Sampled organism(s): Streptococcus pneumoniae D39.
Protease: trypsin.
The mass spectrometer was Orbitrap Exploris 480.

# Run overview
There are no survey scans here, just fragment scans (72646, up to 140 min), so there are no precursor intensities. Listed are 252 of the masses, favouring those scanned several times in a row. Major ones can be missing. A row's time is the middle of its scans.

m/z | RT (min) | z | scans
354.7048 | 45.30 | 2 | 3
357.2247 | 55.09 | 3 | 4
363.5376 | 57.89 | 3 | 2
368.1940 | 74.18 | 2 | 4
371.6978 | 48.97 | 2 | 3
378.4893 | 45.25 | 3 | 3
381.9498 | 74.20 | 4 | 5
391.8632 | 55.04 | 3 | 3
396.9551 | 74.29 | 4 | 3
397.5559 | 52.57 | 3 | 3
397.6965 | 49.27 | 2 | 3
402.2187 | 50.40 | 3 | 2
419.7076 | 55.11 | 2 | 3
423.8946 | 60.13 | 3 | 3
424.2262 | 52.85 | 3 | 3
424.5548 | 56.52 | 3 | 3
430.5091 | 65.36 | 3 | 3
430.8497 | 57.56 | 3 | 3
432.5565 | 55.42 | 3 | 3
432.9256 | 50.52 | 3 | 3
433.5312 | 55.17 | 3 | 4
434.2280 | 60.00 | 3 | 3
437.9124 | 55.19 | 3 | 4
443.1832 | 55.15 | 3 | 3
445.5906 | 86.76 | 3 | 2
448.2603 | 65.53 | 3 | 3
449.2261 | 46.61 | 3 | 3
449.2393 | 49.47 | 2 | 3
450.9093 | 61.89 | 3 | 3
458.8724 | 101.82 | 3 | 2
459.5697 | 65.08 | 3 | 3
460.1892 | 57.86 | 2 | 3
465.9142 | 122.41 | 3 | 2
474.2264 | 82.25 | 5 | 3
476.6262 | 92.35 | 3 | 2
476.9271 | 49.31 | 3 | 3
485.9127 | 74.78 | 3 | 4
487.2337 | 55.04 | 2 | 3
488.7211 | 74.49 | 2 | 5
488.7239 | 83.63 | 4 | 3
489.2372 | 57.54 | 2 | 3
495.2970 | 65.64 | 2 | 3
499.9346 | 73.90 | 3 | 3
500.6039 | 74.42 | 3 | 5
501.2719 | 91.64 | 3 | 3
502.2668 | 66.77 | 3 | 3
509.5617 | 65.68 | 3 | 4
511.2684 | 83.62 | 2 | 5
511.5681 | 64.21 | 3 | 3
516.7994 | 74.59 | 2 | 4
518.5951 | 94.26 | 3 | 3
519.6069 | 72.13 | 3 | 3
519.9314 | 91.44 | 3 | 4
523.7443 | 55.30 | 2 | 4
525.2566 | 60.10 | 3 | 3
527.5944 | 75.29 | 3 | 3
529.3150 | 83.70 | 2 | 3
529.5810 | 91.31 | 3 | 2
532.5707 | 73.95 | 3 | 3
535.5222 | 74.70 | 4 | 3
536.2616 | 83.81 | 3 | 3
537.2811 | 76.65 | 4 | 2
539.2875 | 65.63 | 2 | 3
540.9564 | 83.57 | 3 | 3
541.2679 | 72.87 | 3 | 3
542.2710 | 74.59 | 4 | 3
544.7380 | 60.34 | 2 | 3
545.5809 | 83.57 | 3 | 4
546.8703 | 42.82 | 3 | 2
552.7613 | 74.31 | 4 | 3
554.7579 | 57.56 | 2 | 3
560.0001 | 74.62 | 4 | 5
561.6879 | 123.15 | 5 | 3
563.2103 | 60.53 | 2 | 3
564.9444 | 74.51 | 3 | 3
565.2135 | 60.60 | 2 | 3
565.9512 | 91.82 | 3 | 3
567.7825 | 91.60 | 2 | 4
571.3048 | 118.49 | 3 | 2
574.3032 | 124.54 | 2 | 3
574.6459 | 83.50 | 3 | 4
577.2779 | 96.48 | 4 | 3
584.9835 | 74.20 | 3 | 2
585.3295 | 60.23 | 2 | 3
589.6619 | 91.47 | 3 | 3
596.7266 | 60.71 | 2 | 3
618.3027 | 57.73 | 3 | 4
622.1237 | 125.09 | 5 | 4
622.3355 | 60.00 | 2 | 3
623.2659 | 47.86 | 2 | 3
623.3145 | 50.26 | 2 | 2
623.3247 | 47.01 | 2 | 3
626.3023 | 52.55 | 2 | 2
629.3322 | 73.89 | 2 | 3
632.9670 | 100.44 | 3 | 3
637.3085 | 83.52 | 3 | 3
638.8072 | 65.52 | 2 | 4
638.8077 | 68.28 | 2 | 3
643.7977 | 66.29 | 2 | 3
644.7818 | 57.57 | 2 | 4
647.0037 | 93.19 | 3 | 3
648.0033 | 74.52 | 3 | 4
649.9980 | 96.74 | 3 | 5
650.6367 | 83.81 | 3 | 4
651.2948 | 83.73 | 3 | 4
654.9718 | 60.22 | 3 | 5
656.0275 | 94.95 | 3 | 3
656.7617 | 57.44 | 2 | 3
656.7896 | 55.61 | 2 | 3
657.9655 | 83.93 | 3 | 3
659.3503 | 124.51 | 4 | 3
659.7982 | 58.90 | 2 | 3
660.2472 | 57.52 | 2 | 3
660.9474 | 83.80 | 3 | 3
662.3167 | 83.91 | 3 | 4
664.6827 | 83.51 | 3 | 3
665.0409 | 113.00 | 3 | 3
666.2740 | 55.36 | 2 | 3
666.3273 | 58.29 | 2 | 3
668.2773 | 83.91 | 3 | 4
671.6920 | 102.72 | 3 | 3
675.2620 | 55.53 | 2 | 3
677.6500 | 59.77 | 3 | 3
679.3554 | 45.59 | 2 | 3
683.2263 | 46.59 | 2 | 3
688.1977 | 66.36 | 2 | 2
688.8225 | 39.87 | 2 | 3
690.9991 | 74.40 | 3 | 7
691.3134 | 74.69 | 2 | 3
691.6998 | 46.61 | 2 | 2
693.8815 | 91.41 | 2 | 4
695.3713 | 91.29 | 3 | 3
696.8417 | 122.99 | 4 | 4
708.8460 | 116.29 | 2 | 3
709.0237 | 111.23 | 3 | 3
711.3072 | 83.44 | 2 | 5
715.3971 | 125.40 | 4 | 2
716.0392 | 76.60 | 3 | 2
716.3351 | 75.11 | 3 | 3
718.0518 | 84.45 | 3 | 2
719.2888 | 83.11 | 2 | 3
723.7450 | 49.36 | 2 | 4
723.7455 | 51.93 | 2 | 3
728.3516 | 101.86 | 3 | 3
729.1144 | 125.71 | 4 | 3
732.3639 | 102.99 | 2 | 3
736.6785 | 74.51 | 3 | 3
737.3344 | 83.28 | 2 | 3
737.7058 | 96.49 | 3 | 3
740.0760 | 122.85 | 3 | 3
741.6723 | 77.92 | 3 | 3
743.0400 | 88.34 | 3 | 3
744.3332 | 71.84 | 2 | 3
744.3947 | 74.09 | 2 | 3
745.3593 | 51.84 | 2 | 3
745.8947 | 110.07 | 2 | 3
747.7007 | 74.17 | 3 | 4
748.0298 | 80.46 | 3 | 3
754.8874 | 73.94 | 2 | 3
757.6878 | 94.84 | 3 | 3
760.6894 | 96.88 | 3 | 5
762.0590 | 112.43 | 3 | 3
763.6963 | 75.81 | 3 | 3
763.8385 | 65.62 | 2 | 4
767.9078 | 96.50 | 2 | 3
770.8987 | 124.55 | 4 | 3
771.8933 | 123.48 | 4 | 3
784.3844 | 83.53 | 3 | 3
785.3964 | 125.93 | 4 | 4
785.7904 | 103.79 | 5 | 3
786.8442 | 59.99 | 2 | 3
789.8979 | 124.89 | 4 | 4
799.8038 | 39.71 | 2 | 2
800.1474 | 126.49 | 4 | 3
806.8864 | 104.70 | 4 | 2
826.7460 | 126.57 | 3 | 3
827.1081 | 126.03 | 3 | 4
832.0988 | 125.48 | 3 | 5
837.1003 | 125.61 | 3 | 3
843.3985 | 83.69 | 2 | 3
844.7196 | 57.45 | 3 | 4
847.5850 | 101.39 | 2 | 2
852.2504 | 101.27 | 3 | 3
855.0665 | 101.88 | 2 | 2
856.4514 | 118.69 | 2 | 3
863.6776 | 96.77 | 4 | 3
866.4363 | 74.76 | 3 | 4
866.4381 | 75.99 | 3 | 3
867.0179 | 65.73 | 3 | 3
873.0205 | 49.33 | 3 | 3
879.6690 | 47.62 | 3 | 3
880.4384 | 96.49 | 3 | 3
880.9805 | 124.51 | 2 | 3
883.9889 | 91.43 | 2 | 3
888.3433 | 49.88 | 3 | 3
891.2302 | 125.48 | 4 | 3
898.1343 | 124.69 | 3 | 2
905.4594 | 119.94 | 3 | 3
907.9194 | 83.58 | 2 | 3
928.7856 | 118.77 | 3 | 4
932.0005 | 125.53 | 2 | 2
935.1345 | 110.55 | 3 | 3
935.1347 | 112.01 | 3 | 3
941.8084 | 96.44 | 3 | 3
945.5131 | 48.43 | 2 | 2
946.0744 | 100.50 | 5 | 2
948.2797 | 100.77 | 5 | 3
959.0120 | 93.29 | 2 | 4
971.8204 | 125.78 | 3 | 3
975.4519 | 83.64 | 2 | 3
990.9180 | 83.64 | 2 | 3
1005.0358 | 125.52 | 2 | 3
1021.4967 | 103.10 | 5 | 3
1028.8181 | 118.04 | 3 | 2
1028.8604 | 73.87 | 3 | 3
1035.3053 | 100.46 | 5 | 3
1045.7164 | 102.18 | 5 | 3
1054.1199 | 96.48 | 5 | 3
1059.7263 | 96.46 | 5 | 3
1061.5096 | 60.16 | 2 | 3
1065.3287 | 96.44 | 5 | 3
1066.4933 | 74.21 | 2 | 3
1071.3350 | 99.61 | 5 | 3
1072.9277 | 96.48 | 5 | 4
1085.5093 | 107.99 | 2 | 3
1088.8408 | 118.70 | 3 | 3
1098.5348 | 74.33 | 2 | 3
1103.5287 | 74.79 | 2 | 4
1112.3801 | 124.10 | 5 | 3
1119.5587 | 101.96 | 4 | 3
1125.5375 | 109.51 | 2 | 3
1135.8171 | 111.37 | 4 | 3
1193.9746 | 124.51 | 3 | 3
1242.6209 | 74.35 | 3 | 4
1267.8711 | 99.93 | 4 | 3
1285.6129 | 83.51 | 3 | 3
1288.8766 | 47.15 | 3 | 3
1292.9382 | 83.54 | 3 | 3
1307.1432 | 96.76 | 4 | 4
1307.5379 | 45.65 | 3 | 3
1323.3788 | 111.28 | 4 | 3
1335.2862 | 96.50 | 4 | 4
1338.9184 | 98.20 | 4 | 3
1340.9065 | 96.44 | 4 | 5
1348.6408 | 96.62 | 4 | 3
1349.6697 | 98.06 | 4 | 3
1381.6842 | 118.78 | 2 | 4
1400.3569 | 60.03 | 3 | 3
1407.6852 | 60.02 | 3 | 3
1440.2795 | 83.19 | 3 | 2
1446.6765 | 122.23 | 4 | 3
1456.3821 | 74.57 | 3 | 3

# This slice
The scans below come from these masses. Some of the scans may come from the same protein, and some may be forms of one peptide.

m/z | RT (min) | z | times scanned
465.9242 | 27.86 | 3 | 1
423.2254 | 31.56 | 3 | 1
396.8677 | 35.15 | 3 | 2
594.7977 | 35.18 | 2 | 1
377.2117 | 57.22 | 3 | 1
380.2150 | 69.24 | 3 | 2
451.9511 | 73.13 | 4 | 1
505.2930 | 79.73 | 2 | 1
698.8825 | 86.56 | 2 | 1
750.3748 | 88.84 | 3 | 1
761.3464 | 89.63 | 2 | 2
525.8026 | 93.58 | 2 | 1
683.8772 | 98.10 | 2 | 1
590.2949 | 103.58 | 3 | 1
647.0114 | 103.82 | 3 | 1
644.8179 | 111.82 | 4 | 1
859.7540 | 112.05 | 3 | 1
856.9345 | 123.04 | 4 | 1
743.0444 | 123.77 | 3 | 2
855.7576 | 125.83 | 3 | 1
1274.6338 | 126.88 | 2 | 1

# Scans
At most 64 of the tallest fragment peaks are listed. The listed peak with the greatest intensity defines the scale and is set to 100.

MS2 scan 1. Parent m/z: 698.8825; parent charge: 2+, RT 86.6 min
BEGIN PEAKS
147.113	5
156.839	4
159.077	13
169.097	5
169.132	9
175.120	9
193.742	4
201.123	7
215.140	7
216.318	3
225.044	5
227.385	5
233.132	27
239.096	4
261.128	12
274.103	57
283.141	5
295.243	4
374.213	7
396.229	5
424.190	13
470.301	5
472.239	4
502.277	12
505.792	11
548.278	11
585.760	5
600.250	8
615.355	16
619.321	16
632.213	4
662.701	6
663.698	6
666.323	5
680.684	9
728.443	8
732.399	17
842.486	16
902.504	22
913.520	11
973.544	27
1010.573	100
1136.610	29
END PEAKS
Putative IDs:
  SADLPANLIQAQR	near certain, 99%
Assignments:
y1 175.12
y3 374.21
y4 502.28
y5 615.36
y6 728.44
y7 842.49
y8 913.52
y9 1010.57
y9^2 505.79
b2 159.08
b3 274.10
int. PA 169.10
int. PAN 283.14

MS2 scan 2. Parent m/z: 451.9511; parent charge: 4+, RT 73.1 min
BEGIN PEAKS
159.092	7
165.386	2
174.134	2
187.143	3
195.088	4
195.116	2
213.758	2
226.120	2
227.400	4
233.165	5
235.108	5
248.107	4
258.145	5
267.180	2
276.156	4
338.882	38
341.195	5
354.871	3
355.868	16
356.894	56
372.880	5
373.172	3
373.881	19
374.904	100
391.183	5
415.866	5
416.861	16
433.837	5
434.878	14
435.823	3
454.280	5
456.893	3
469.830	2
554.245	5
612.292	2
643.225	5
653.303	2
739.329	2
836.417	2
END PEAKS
Putative IDs:
  DKEGTFHYSWYDEK	very likely, 90%
Assignments:
y2 276.16
y3 391.18
y4 554.25
b3 373.17
y2-18 258.15
b2-18 226.12
imm. W 159.09

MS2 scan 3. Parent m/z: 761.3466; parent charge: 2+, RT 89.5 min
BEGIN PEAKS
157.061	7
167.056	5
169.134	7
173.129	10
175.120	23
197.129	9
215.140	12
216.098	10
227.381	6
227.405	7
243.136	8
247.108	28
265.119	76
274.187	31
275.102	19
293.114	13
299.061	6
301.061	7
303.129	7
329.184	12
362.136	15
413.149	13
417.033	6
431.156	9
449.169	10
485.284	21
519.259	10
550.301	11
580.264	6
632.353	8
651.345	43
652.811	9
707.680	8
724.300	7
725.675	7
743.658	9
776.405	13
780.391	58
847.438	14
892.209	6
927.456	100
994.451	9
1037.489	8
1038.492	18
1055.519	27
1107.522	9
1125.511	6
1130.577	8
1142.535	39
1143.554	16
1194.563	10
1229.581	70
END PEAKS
Putative IDs:
  EYSSQFETFEVR	near certain, 99%
Assignments:
y1 175.12
y2 274.19
y4 550.30
y5 651.35
y6 780.39
y7 927.46
y8 1055.52
y9 1142.54
y10 1229.58
b2 293.11
y8-17 1038.49
y8-18^2 519.26
y9-17 1125.51
b2-18 275.10
b3-18 362.14
b4-18 449.17
b6-18 724.30
a2 265.12
int. SQ 216.10
int. SSQ 303.13

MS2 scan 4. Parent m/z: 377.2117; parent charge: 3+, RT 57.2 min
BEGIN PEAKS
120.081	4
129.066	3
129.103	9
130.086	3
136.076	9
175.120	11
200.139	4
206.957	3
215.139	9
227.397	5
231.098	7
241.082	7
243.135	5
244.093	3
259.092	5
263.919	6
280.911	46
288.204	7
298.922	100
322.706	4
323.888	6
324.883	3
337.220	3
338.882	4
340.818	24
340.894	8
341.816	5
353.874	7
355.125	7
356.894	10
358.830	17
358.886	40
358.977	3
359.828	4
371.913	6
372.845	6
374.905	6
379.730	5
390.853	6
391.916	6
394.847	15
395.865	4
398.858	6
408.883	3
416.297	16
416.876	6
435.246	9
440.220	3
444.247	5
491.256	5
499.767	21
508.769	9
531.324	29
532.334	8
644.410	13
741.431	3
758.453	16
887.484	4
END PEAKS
Putative IDs:
  LEENLDKLR	near certain, 99%
Assignments:
y1 175.12
y2 288.20
y3 416.30
y4 531.32
y5 644.41
y5^2 322.71
y6 758.45
y6^2 379.73
y7 887.48
y7^2 444.25
y8^2 508.77
b2 243.14
y3-17^2 200.14
y6-17 741.43
y7-18^2 435.25
y8-18^2 499.77
a2 215.14

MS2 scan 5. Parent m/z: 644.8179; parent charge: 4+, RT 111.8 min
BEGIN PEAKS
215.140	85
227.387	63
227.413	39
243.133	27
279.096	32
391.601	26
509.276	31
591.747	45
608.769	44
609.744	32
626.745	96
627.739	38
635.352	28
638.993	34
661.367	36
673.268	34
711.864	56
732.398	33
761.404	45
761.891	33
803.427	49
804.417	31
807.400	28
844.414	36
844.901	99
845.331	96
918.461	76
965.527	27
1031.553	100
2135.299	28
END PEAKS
Putative IDs:
  KDDEGQDGPIVDYILDAAGNKGTGK	very likely, 90%
Assignments:
y7 661.37
y8 732.40
y9 803.43
y10 918.46
y11 1031.55
y14^2 711.86
y15^2 761.40
b6 673.27
b8 845.33

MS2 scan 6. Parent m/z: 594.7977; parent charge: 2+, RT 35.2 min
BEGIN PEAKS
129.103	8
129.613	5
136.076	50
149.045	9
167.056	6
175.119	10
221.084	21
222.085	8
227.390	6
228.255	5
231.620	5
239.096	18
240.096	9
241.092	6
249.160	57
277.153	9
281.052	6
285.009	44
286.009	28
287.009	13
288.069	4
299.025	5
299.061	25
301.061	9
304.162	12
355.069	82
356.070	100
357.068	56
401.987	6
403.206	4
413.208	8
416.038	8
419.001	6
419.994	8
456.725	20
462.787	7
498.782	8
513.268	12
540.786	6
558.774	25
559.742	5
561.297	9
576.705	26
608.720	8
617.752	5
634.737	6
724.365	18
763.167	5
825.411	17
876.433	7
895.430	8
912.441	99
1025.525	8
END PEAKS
Putative IDs:
  YISTYKEER	near certain, 99%
Assignments:
y1 175.12
y2 304.16
y4 561.30
y5 724.37
y6 825.41
y6^2 413.21
y7 912.44
y7^2 456.73
y8 1025.53
y8^2 513.27
b2 277.15
a2 249.16
imm. Y 136.08

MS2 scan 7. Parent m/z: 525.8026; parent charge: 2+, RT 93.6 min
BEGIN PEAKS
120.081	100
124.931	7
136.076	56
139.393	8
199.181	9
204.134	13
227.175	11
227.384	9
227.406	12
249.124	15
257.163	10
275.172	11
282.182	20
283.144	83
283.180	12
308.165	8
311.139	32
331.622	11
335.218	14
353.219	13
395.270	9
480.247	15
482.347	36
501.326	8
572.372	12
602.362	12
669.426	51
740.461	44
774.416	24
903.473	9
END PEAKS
Putative IDs:
  FYAPALLQK	near certain, 99%
Assignments:
y2 275.17
y5 572.37
y6 669.43
y6^2 335.22
y7 740.46
b2 311.14
a2 283.14
int. LL-28 199.18
int. LL 227.18
int. PAL 282.18
int. APAL 353.22
imm. F 120.08
imm. Y 136.08

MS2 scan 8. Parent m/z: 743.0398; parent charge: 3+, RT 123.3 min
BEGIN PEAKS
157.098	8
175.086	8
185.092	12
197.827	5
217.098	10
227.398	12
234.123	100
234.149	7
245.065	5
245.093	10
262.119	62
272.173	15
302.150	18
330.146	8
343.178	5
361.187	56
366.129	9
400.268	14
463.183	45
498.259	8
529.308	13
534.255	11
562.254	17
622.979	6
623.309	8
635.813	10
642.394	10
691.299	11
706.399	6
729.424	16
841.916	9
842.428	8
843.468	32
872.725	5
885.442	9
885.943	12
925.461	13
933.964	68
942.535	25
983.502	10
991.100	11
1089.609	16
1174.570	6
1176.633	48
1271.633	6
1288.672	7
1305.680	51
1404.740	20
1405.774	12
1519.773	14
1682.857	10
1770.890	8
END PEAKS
Putative IDs:
  NFVPSYDVESFVNSIEKPR	near certain, 99%
Assignments:
y2 272.17
y3 400.27
y4 529.31
y5 642.39
y6 729.42
y7 843.47
y8 942.54
y9 1089.61
y10 1176.63
y11 1305.68
y12 1404.74
y13 1519.77
y14 1682.86
y14^2 841.92
y15^2 885.44
y16^2 933.96
y16^3 622.98
y17^2 983.50
b2 262.12
b3 361.19
y11-17 1288.67
y16-17^2 925.46
b2-17 245.09
b3-18 343.18
b6-17 691.30
a2 234.12
int. PS-28 157.10
int. PS 185.09
int. SYD 366.13
int. PSYD 463.18
int. PSYDV 562.25
y16^3 isotope 623.31
y15^2 isotope 885.94

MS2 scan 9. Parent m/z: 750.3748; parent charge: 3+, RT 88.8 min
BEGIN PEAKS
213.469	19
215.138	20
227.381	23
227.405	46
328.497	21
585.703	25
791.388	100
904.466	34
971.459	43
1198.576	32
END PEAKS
Putative IDs:
  RNEELANSGINFIGTGVSGGEK	toss-up, 60%
Assignments:
y9 791.39
y10 904.47
b9 971.46
b11 1198.58

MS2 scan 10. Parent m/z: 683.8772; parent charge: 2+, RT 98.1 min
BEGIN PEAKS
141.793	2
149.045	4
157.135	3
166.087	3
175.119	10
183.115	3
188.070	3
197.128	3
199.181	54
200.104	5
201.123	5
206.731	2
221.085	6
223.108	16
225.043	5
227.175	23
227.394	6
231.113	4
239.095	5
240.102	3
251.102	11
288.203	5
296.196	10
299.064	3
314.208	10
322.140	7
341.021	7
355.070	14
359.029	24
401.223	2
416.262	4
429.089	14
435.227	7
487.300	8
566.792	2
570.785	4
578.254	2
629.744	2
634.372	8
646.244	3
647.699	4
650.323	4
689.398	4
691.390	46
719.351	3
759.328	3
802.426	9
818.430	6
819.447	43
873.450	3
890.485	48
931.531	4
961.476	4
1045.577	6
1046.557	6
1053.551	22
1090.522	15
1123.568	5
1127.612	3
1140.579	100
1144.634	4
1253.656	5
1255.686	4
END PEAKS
Putative IDs:
  IISYAQGFAQLR	near certain, 99%
Assignments:
y1 175.12
y2 288.20
y3 416.26
y4 487.30
y5 634.37
y6 691.39
y7 819.45
y8 890.49
y9 1053.55
y10 1140.58
y11 1253.66
b2 227.18
b3 314.21
y7-17 802.43
y8-17 873.45
b3-18 296.20
a2 199.18
int. AQ 200.10
int. IS 201.12
int. SY-28 223.11
int. SY 251.10
int. SYA 322.14
int. ISYA 435.23

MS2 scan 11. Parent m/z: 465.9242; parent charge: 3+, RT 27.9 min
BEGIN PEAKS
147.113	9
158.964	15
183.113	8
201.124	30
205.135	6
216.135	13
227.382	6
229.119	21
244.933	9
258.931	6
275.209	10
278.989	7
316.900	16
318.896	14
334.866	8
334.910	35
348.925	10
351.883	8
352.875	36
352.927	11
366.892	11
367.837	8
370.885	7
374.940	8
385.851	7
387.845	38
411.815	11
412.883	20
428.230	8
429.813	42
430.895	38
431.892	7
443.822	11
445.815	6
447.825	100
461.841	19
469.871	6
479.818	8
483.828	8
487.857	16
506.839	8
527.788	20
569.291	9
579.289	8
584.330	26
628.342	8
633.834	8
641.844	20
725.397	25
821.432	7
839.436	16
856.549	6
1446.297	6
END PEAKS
Putative IDs:
  LDLSKNPHSEKK	near certain, 99%
Assignments:
y1 147.11
y2 275.21
y5 628.34
y6 725.40
y7 839.44
y9^2 527.79
y10^2 584.33
y11^2 641.84
y11^3 428.23
b2 229.12
y7-18 821.43
a2 201.12
int. PHSEK 579.29

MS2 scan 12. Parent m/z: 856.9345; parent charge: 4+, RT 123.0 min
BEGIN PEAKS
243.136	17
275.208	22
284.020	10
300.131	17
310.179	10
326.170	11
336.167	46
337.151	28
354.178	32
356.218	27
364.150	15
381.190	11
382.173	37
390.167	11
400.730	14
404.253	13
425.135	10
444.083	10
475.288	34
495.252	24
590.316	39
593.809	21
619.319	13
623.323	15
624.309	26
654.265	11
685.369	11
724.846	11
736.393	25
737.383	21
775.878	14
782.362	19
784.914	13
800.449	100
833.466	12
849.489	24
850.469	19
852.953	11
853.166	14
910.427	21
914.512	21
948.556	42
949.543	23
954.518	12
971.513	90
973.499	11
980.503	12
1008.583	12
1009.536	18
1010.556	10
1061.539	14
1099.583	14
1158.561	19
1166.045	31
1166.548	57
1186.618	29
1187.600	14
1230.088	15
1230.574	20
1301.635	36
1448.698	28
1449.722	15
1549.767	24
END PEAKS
Putative IDs:
  QNGVLELLVKPYETYQTFDSQGNPIDAEKK	near certain, 99%
Assignments:
y2 275.21
y3 404.25
y4 475.29
y5 590.32
y7 800.45
y7^2 400.73
y8 914.51
y9 971.51
y10 1099.58
y11 1186.62
y11^2 593.81
y12 1301.64
y13 1448.70
y13^2 724.85
y14 1549.77
y20^2 1166.05
y21^2 1230.09
y26^3 1009.54
y28^3 1061.54
b3 300.13
b4-18 381.19
b4-17 382.17
b5-17 495.25
b6-18 623.32
b6-17 624.31
b7-18 736.39
b7-17 737.38
b8-18 849.49
b8-17 850.47
b9-18 948.56
b9-17 949.54
b17-17^2 980.50
int. LE 243.14
int. PID 326.17
int. LEL 356.22
int. TFD 364.15
int. PYE 390.17
y20^2 isotope 1166.55

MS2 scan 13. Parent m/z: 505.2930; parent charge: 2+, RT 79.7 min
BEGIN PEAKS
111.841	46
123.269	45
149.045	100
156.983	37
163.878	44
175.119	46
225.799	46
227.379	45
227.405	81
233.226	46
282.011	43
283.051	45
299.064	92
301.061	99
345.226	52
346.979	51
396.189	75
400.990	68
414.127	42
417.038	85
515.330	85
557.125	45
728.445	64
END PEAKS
Putative IDs:
  [Gln->pyro-Glu]-QGIGGVAVGIR	very likely, 90%
Assignments:
y1 175.12
y3 345.23
y5 515.33
y8 728.45
b5 396.19

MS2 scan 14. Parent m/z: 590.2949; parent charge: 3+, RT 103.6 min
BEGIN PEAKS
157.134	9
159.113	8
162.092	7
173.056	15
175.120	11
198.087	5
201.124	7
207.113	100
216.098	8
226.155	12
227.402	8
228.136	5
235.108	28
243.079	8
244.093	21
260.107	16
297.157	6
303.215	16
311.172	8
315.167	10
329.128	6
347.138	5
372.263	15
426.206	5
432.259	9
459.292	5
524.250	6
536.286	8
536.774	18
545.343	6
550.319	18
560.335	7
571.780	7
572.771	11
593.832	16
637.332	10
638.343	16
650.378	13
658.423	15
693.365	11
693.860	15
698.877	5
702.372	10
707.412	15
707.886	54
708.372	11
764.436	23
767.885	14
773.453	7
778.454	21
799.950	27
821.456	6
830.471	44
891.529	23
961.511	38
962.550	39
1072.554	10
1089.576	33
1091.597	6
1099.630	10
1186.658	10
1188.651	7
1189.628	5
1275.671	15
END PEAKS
Putative IDs:
  SFMQSVQMGDLLEKR	near certain, 99%
Assignments:
y1 175.12
y2 303.22
y3 432.26
y4 545.34
y5 658.42
y6 773.45
y7 830.47
y8 961.51
y9 1089.58
y10 1188.65
y11 1275.67
y11^2 638.34
y12^2 702.37
y13^2 767.89
b2 235.11
y9-17 1072.55
y9-18^2 536.29
y9-17^2 536.77
y12-18^2 693.37
y12-17^2 693.86
a2 207.11
int. GD 173.06
int. QS-18 198.09
int. QS 216.10
int. VQ 228.14
int. MQ 260.11
int. QSV-18 297.16
int. QSV 315.17
int. MQS-18 329.13
int. MQS 347.14

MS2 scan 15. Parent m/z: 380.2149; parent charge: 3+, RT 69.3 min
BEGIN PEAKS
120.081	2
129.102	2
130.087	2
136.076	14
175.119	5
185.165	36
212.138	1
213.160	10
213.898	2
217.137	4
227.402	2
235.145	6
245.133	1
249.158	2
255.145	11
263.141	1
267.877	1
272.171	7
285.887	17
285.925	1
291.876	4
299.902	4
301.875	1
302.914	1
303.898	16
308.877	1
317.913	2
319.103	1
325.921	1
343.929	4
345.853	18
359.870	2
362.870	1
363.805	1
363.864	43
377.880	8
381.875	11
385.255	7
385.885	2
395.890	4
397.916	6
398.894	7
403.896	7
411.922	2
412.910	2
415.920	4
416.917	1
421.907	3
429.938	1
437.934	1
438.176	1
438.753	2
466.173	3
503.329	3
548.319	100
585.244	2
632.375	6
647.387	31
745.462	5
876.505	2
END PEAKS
Putative IDs:
  YVMLESIKR	likely, 70%
Assignments:
y1 175.12
y4 503.33
y5 632.38
y6 745.46
y6^3 249.16
y7 876.51
y7^2 438.75
b2 263.14
b2-18 245.13
a2 235.15
imm. Y 136.08

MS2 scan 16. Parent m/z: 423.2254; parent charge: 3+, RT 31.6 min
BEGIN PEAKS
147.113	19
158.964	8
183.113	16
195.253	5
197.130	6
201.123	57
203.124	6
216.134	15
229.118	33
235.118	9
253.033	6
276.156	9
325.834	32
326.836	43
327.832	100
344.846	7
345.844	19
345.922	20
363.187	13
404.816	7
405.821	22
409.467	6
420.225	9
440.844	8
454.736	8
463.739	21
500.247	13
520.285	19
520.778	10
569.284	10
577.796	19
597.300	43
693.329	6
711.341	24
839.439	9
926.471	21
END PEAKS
Against scan 11, this peptide measures about 128.10 Da lighter. The peaks in common include that scan's b2 and y1. Moved by the same mass, divided by the ion's charge: scan 11's y5 to 500.25 (y4 here), y6 to 597.30 (y5 here), y7 to 711.34 (y6 here), y9^2 to 463.74 (y8^2 here), y10^2 to 520.29 (y9^2 here).
Putative IDs:
  LDLSKNPHSEK	near certain, 99%
Assignments:
y1 147.11
y2 276.16
y3 363.19
y4 500.25
y5 597.30
y6 711.34
y7 839.44
y7^2 420.23
y8 926.47
y8^2 463.74
y9^2 520.29
y10^2 577.80
b2 229.12
y6-18 693.33
y8-18^2 454.74
y10-17^2 569.28
a2 201.12
int. SK 216.13
int. PH 235.12

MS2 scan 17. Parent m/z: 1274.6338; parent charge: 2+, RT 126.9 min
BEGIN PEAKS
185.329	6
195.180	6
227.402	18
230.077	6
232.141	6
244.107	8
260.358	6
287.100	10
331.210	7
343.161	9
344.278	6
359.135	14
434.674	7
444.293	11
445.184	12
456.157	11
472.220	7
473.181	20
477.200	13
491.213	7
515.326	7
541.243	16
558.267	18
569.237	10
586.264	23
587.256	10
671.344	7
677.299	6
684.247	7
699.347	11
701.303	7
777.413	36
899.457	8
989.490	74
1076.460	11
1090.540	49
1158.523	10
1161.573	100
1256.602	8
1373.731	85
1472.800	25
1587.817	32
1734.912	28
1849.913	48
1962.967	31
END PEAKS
Putative IDs:
  INDGWLDFDVVIATPDMMALVGR	near certain, 99%
Assignments:
y2 232.14
y3 331.21
y4 444.29
y5 515.33
y7 777.41
y9 989.49
y10 1090.54
y11 1161.57
y13 1373.73
y14 1472.80
y15 1587.82
y17 1849.91
b3 343.16
b5 586.26
b6 699.35
b9 1076.46
b5-17 569.24
b11-18 1256.60
a5 558.27
int. ND 230.08
int. GW 244.11
int. NDG 287.10
int. DGW 359.14
int. DGWL 472.22
int. NDGW 473.18
int. DFDV 477.20
int. LDFD 491.21

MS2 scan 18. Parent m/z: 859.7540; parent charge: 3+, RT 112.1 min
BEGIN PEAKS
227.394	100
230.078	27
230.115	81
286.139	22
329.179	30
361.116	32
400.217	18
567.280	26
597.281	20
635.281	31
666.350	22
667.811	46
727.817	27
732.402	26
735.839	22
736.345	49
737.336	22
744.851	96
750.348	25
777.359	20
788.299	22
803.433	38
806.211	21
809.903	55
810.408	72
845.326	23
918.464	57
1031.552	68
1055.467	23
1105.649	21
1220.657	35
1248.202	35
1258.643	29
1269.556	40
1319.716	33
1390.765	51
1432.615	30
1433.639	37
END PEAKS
Putative IDs:
  KDDEGQDGPIVDYILDAAGNKGTGK selected as M+1	very likely, 90%
Assignments:
y8 732.40
y9 803.43
y10 918.46
y11 1031.55
b7 788.30
b8 845.33
b10 1055.47
b12 1269.56
b12^2 635.28
b13 1432.62

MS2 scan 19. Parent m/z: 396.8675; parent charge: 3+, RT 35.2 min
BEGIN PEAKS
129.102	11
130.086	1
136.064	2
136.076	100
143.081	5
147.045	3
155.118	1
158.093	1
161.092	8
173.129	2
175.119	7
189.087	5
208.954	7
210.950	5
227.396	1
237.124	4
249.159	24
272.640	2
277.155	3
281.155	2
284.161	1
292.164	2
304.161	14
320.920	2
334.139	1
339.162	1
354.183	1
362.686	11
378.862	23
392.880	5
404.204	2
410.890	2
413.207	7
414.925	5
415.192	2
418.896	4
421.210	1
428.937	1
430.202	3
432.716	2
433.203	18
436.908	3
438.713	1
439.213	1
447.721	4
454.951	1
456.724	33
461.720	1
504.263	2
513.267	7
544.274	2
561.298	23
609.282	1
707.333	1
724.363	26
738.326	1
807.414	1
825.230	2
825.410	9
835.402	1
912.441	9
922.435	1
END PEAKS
The same neutral mass as scan 6, in a different charge state and at about the same time. The peaks in common include scan 6's y2, y4, y5, y6, y6^2, y7, y7^2 and y8^2.
Putative IDs:
  YISTYKEER	near certain, 99%
Assignments:
y1 175.12
y2 304.16
y3 433.20
y4 561.30
y4^2 281.16
y5 724.36
y5^2 362.69
y6 825.41
y6^2 413.21
y7 912.44
y7^2 456.72
y8^2 513.27
b2 277.16
y1-17 158.09
y3-18 415.19
y4-17 544.27
y4-17^2 272.64
y5-17 707.33
y6-18^2 404.20
y7-18^2 447.72
y8-18^2 504.26
a2 249.16
int. ST-28 161.09
int. ST 189.09
int. YK 292.16
int. YKE 421.21
imm. Y 136.08

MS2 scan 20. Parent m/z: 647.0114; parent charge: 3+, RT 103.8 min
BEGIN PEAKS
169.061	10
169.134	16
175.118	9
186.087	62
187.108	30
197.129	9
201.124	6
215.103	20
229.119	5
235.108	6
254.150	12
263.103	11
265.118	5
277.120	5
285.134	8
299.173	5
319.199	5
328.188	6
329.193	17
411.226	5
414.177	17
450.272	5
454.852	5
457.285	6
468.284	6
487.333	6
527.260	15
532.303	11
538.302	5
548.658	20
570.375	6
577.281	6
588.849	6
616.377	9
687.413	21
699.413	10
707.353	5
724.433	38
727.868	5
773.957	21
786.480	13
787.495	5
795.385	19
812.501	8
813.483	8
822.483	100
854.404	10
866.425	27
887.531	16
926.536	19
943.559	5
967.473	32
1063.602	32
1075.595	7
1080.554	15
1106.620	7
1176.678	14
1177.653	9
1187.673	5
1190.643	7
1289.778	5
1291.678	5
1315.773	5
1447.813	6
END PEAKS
Putative IDs:
  FDATVEVAYNLNIDVKK	very likely, 90%
Assignments:
y8 943.56
y9 1106.62
y10 1177.65
b2 263.10
y6-17 699.41
y7-17 812.50
y8-17 926.54
a2 235.11
Probable second peptide in the scan: DVLTAAFEETAK, charge 2, m/z 647.83; its peaks: b2 215.10, y3 319.20, b3 328.19, y5 577.28, y7 795.39, y8 866.43, y9 967.47, y10 1080.55

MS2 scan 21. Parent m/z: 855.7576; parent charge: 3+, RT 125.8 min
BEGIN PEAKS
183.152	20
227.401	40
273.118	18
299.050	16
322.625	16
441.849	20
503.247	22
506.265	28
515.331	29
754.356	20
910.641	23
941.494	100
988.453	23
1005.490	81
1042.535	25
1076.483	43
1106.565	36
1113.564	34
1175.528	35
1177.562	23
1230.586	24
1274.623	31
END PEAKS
Putative IDs:
  INDGWLDFDVVIATPDMM[Oxidation]ALVGR selected as M+1	toss-up, 45%
  INDGWLDFDVVIATPDM[Oxidation]MALVGR selected as M+1	toss-up, 40%
The fragments leave the site open.
Assignments for the leading candidate:
y5 515.33
y9 1005.49
y9^2 503.25
y11 1177.56
b9 1076.48
b10 1175.53
b11 1274.62
y9-64 941.49
y9-17 988.45
y10-64 1042.54

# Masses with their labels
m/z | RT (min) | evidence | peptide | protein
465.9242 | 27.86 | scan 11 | LDLSKNPHSEKK | fibB
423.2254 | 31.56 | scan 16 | LDLSKNPHSEK | fibB
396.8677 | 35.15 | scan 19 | YISTYKEER | gnd
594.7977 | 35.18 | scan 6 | YISTYKEER | gnd
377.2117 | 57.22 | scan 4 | LEENLDKLR | fibB
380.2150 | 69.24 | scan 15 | YVMLESIKR (uncertain) | fibB, if the peptide is right
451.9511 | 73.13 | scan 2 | DKEGTFHYSWYDEK | gnd
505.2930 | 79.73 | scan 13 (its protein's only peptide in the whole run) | [Gln->pyro-Glu]-QGIGGVAVGIR | ATP-dependent 6-phosphofructokinase (A0A6I3UBM7) (rests on one peptide)
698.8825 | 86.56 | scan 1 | SADLPANLIQAQR | gnd
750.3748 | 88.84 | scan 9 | RNEELANSGINFIGTGVSGGEK (uncertain) | gnd, if the peptide is right
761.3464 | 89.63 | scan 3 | EYSSQFETFEVR | fibB
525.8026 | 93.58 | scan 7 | FYAPALLQK | fibB
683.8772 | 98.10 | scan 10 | IISYAQGFAQLR | gnd
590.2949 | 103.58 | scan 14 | SFMQSVQMGDLLEKR | fibB
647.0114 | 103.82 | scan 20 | FDATVEVAYNLNIDVKK | rplA
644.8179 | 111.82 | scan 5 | KDDEGQDGPIVDYILDAAGNKGTGK | gnd
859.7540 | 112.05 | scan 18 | KDDEGQDGPIVDYILDAAGNKGTGK selected as M+1 | gnd
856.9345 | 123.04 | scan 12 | QNGVLELLVKPYETYQTFDSQGNPIDAEKK | fibB
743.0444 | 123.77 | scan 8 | NFVPSYDVESFVNSIEKPR | gnd
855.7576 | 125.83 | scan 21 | INDGWLDFDVVIATPDMM[Oxidation]ALVGR selected as M+1 (site uncertain) | rplA
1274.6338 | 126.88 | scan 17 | INDGWLDFDVVIATPDMMALVGR | rplA

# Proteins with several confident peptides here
- Scans 1, 2, 5, 6, 8, 10, 18 and 19: 6 peptides of 6-phosphogluconate dehydrogenase, decarboxylating (gnd, A0A0H2ZLA5). These scans cover residues 50-68, 243-267, 291-299, 334-345, 437-449 and 461-474 of its 474 residues. Scan 9 may belong here too.
- Scans 3, 4, 7, 11, 12, 14 and 16: 7 peptides of Aminoacyltransferase FemA (fibB, A0A0H2ZM89). These scans cover residues 22-36, 95-124, 253-273, 279-290 and 334-342 of its 410 residues. Scan 15 may belong here too.
- Scans 17, 20 and 21: 2 peptides of Large ribosomal subunit protein uL1 (rplA, Q04LP6). These scans cover residues 38-54 and 104-126 of its 229 residues.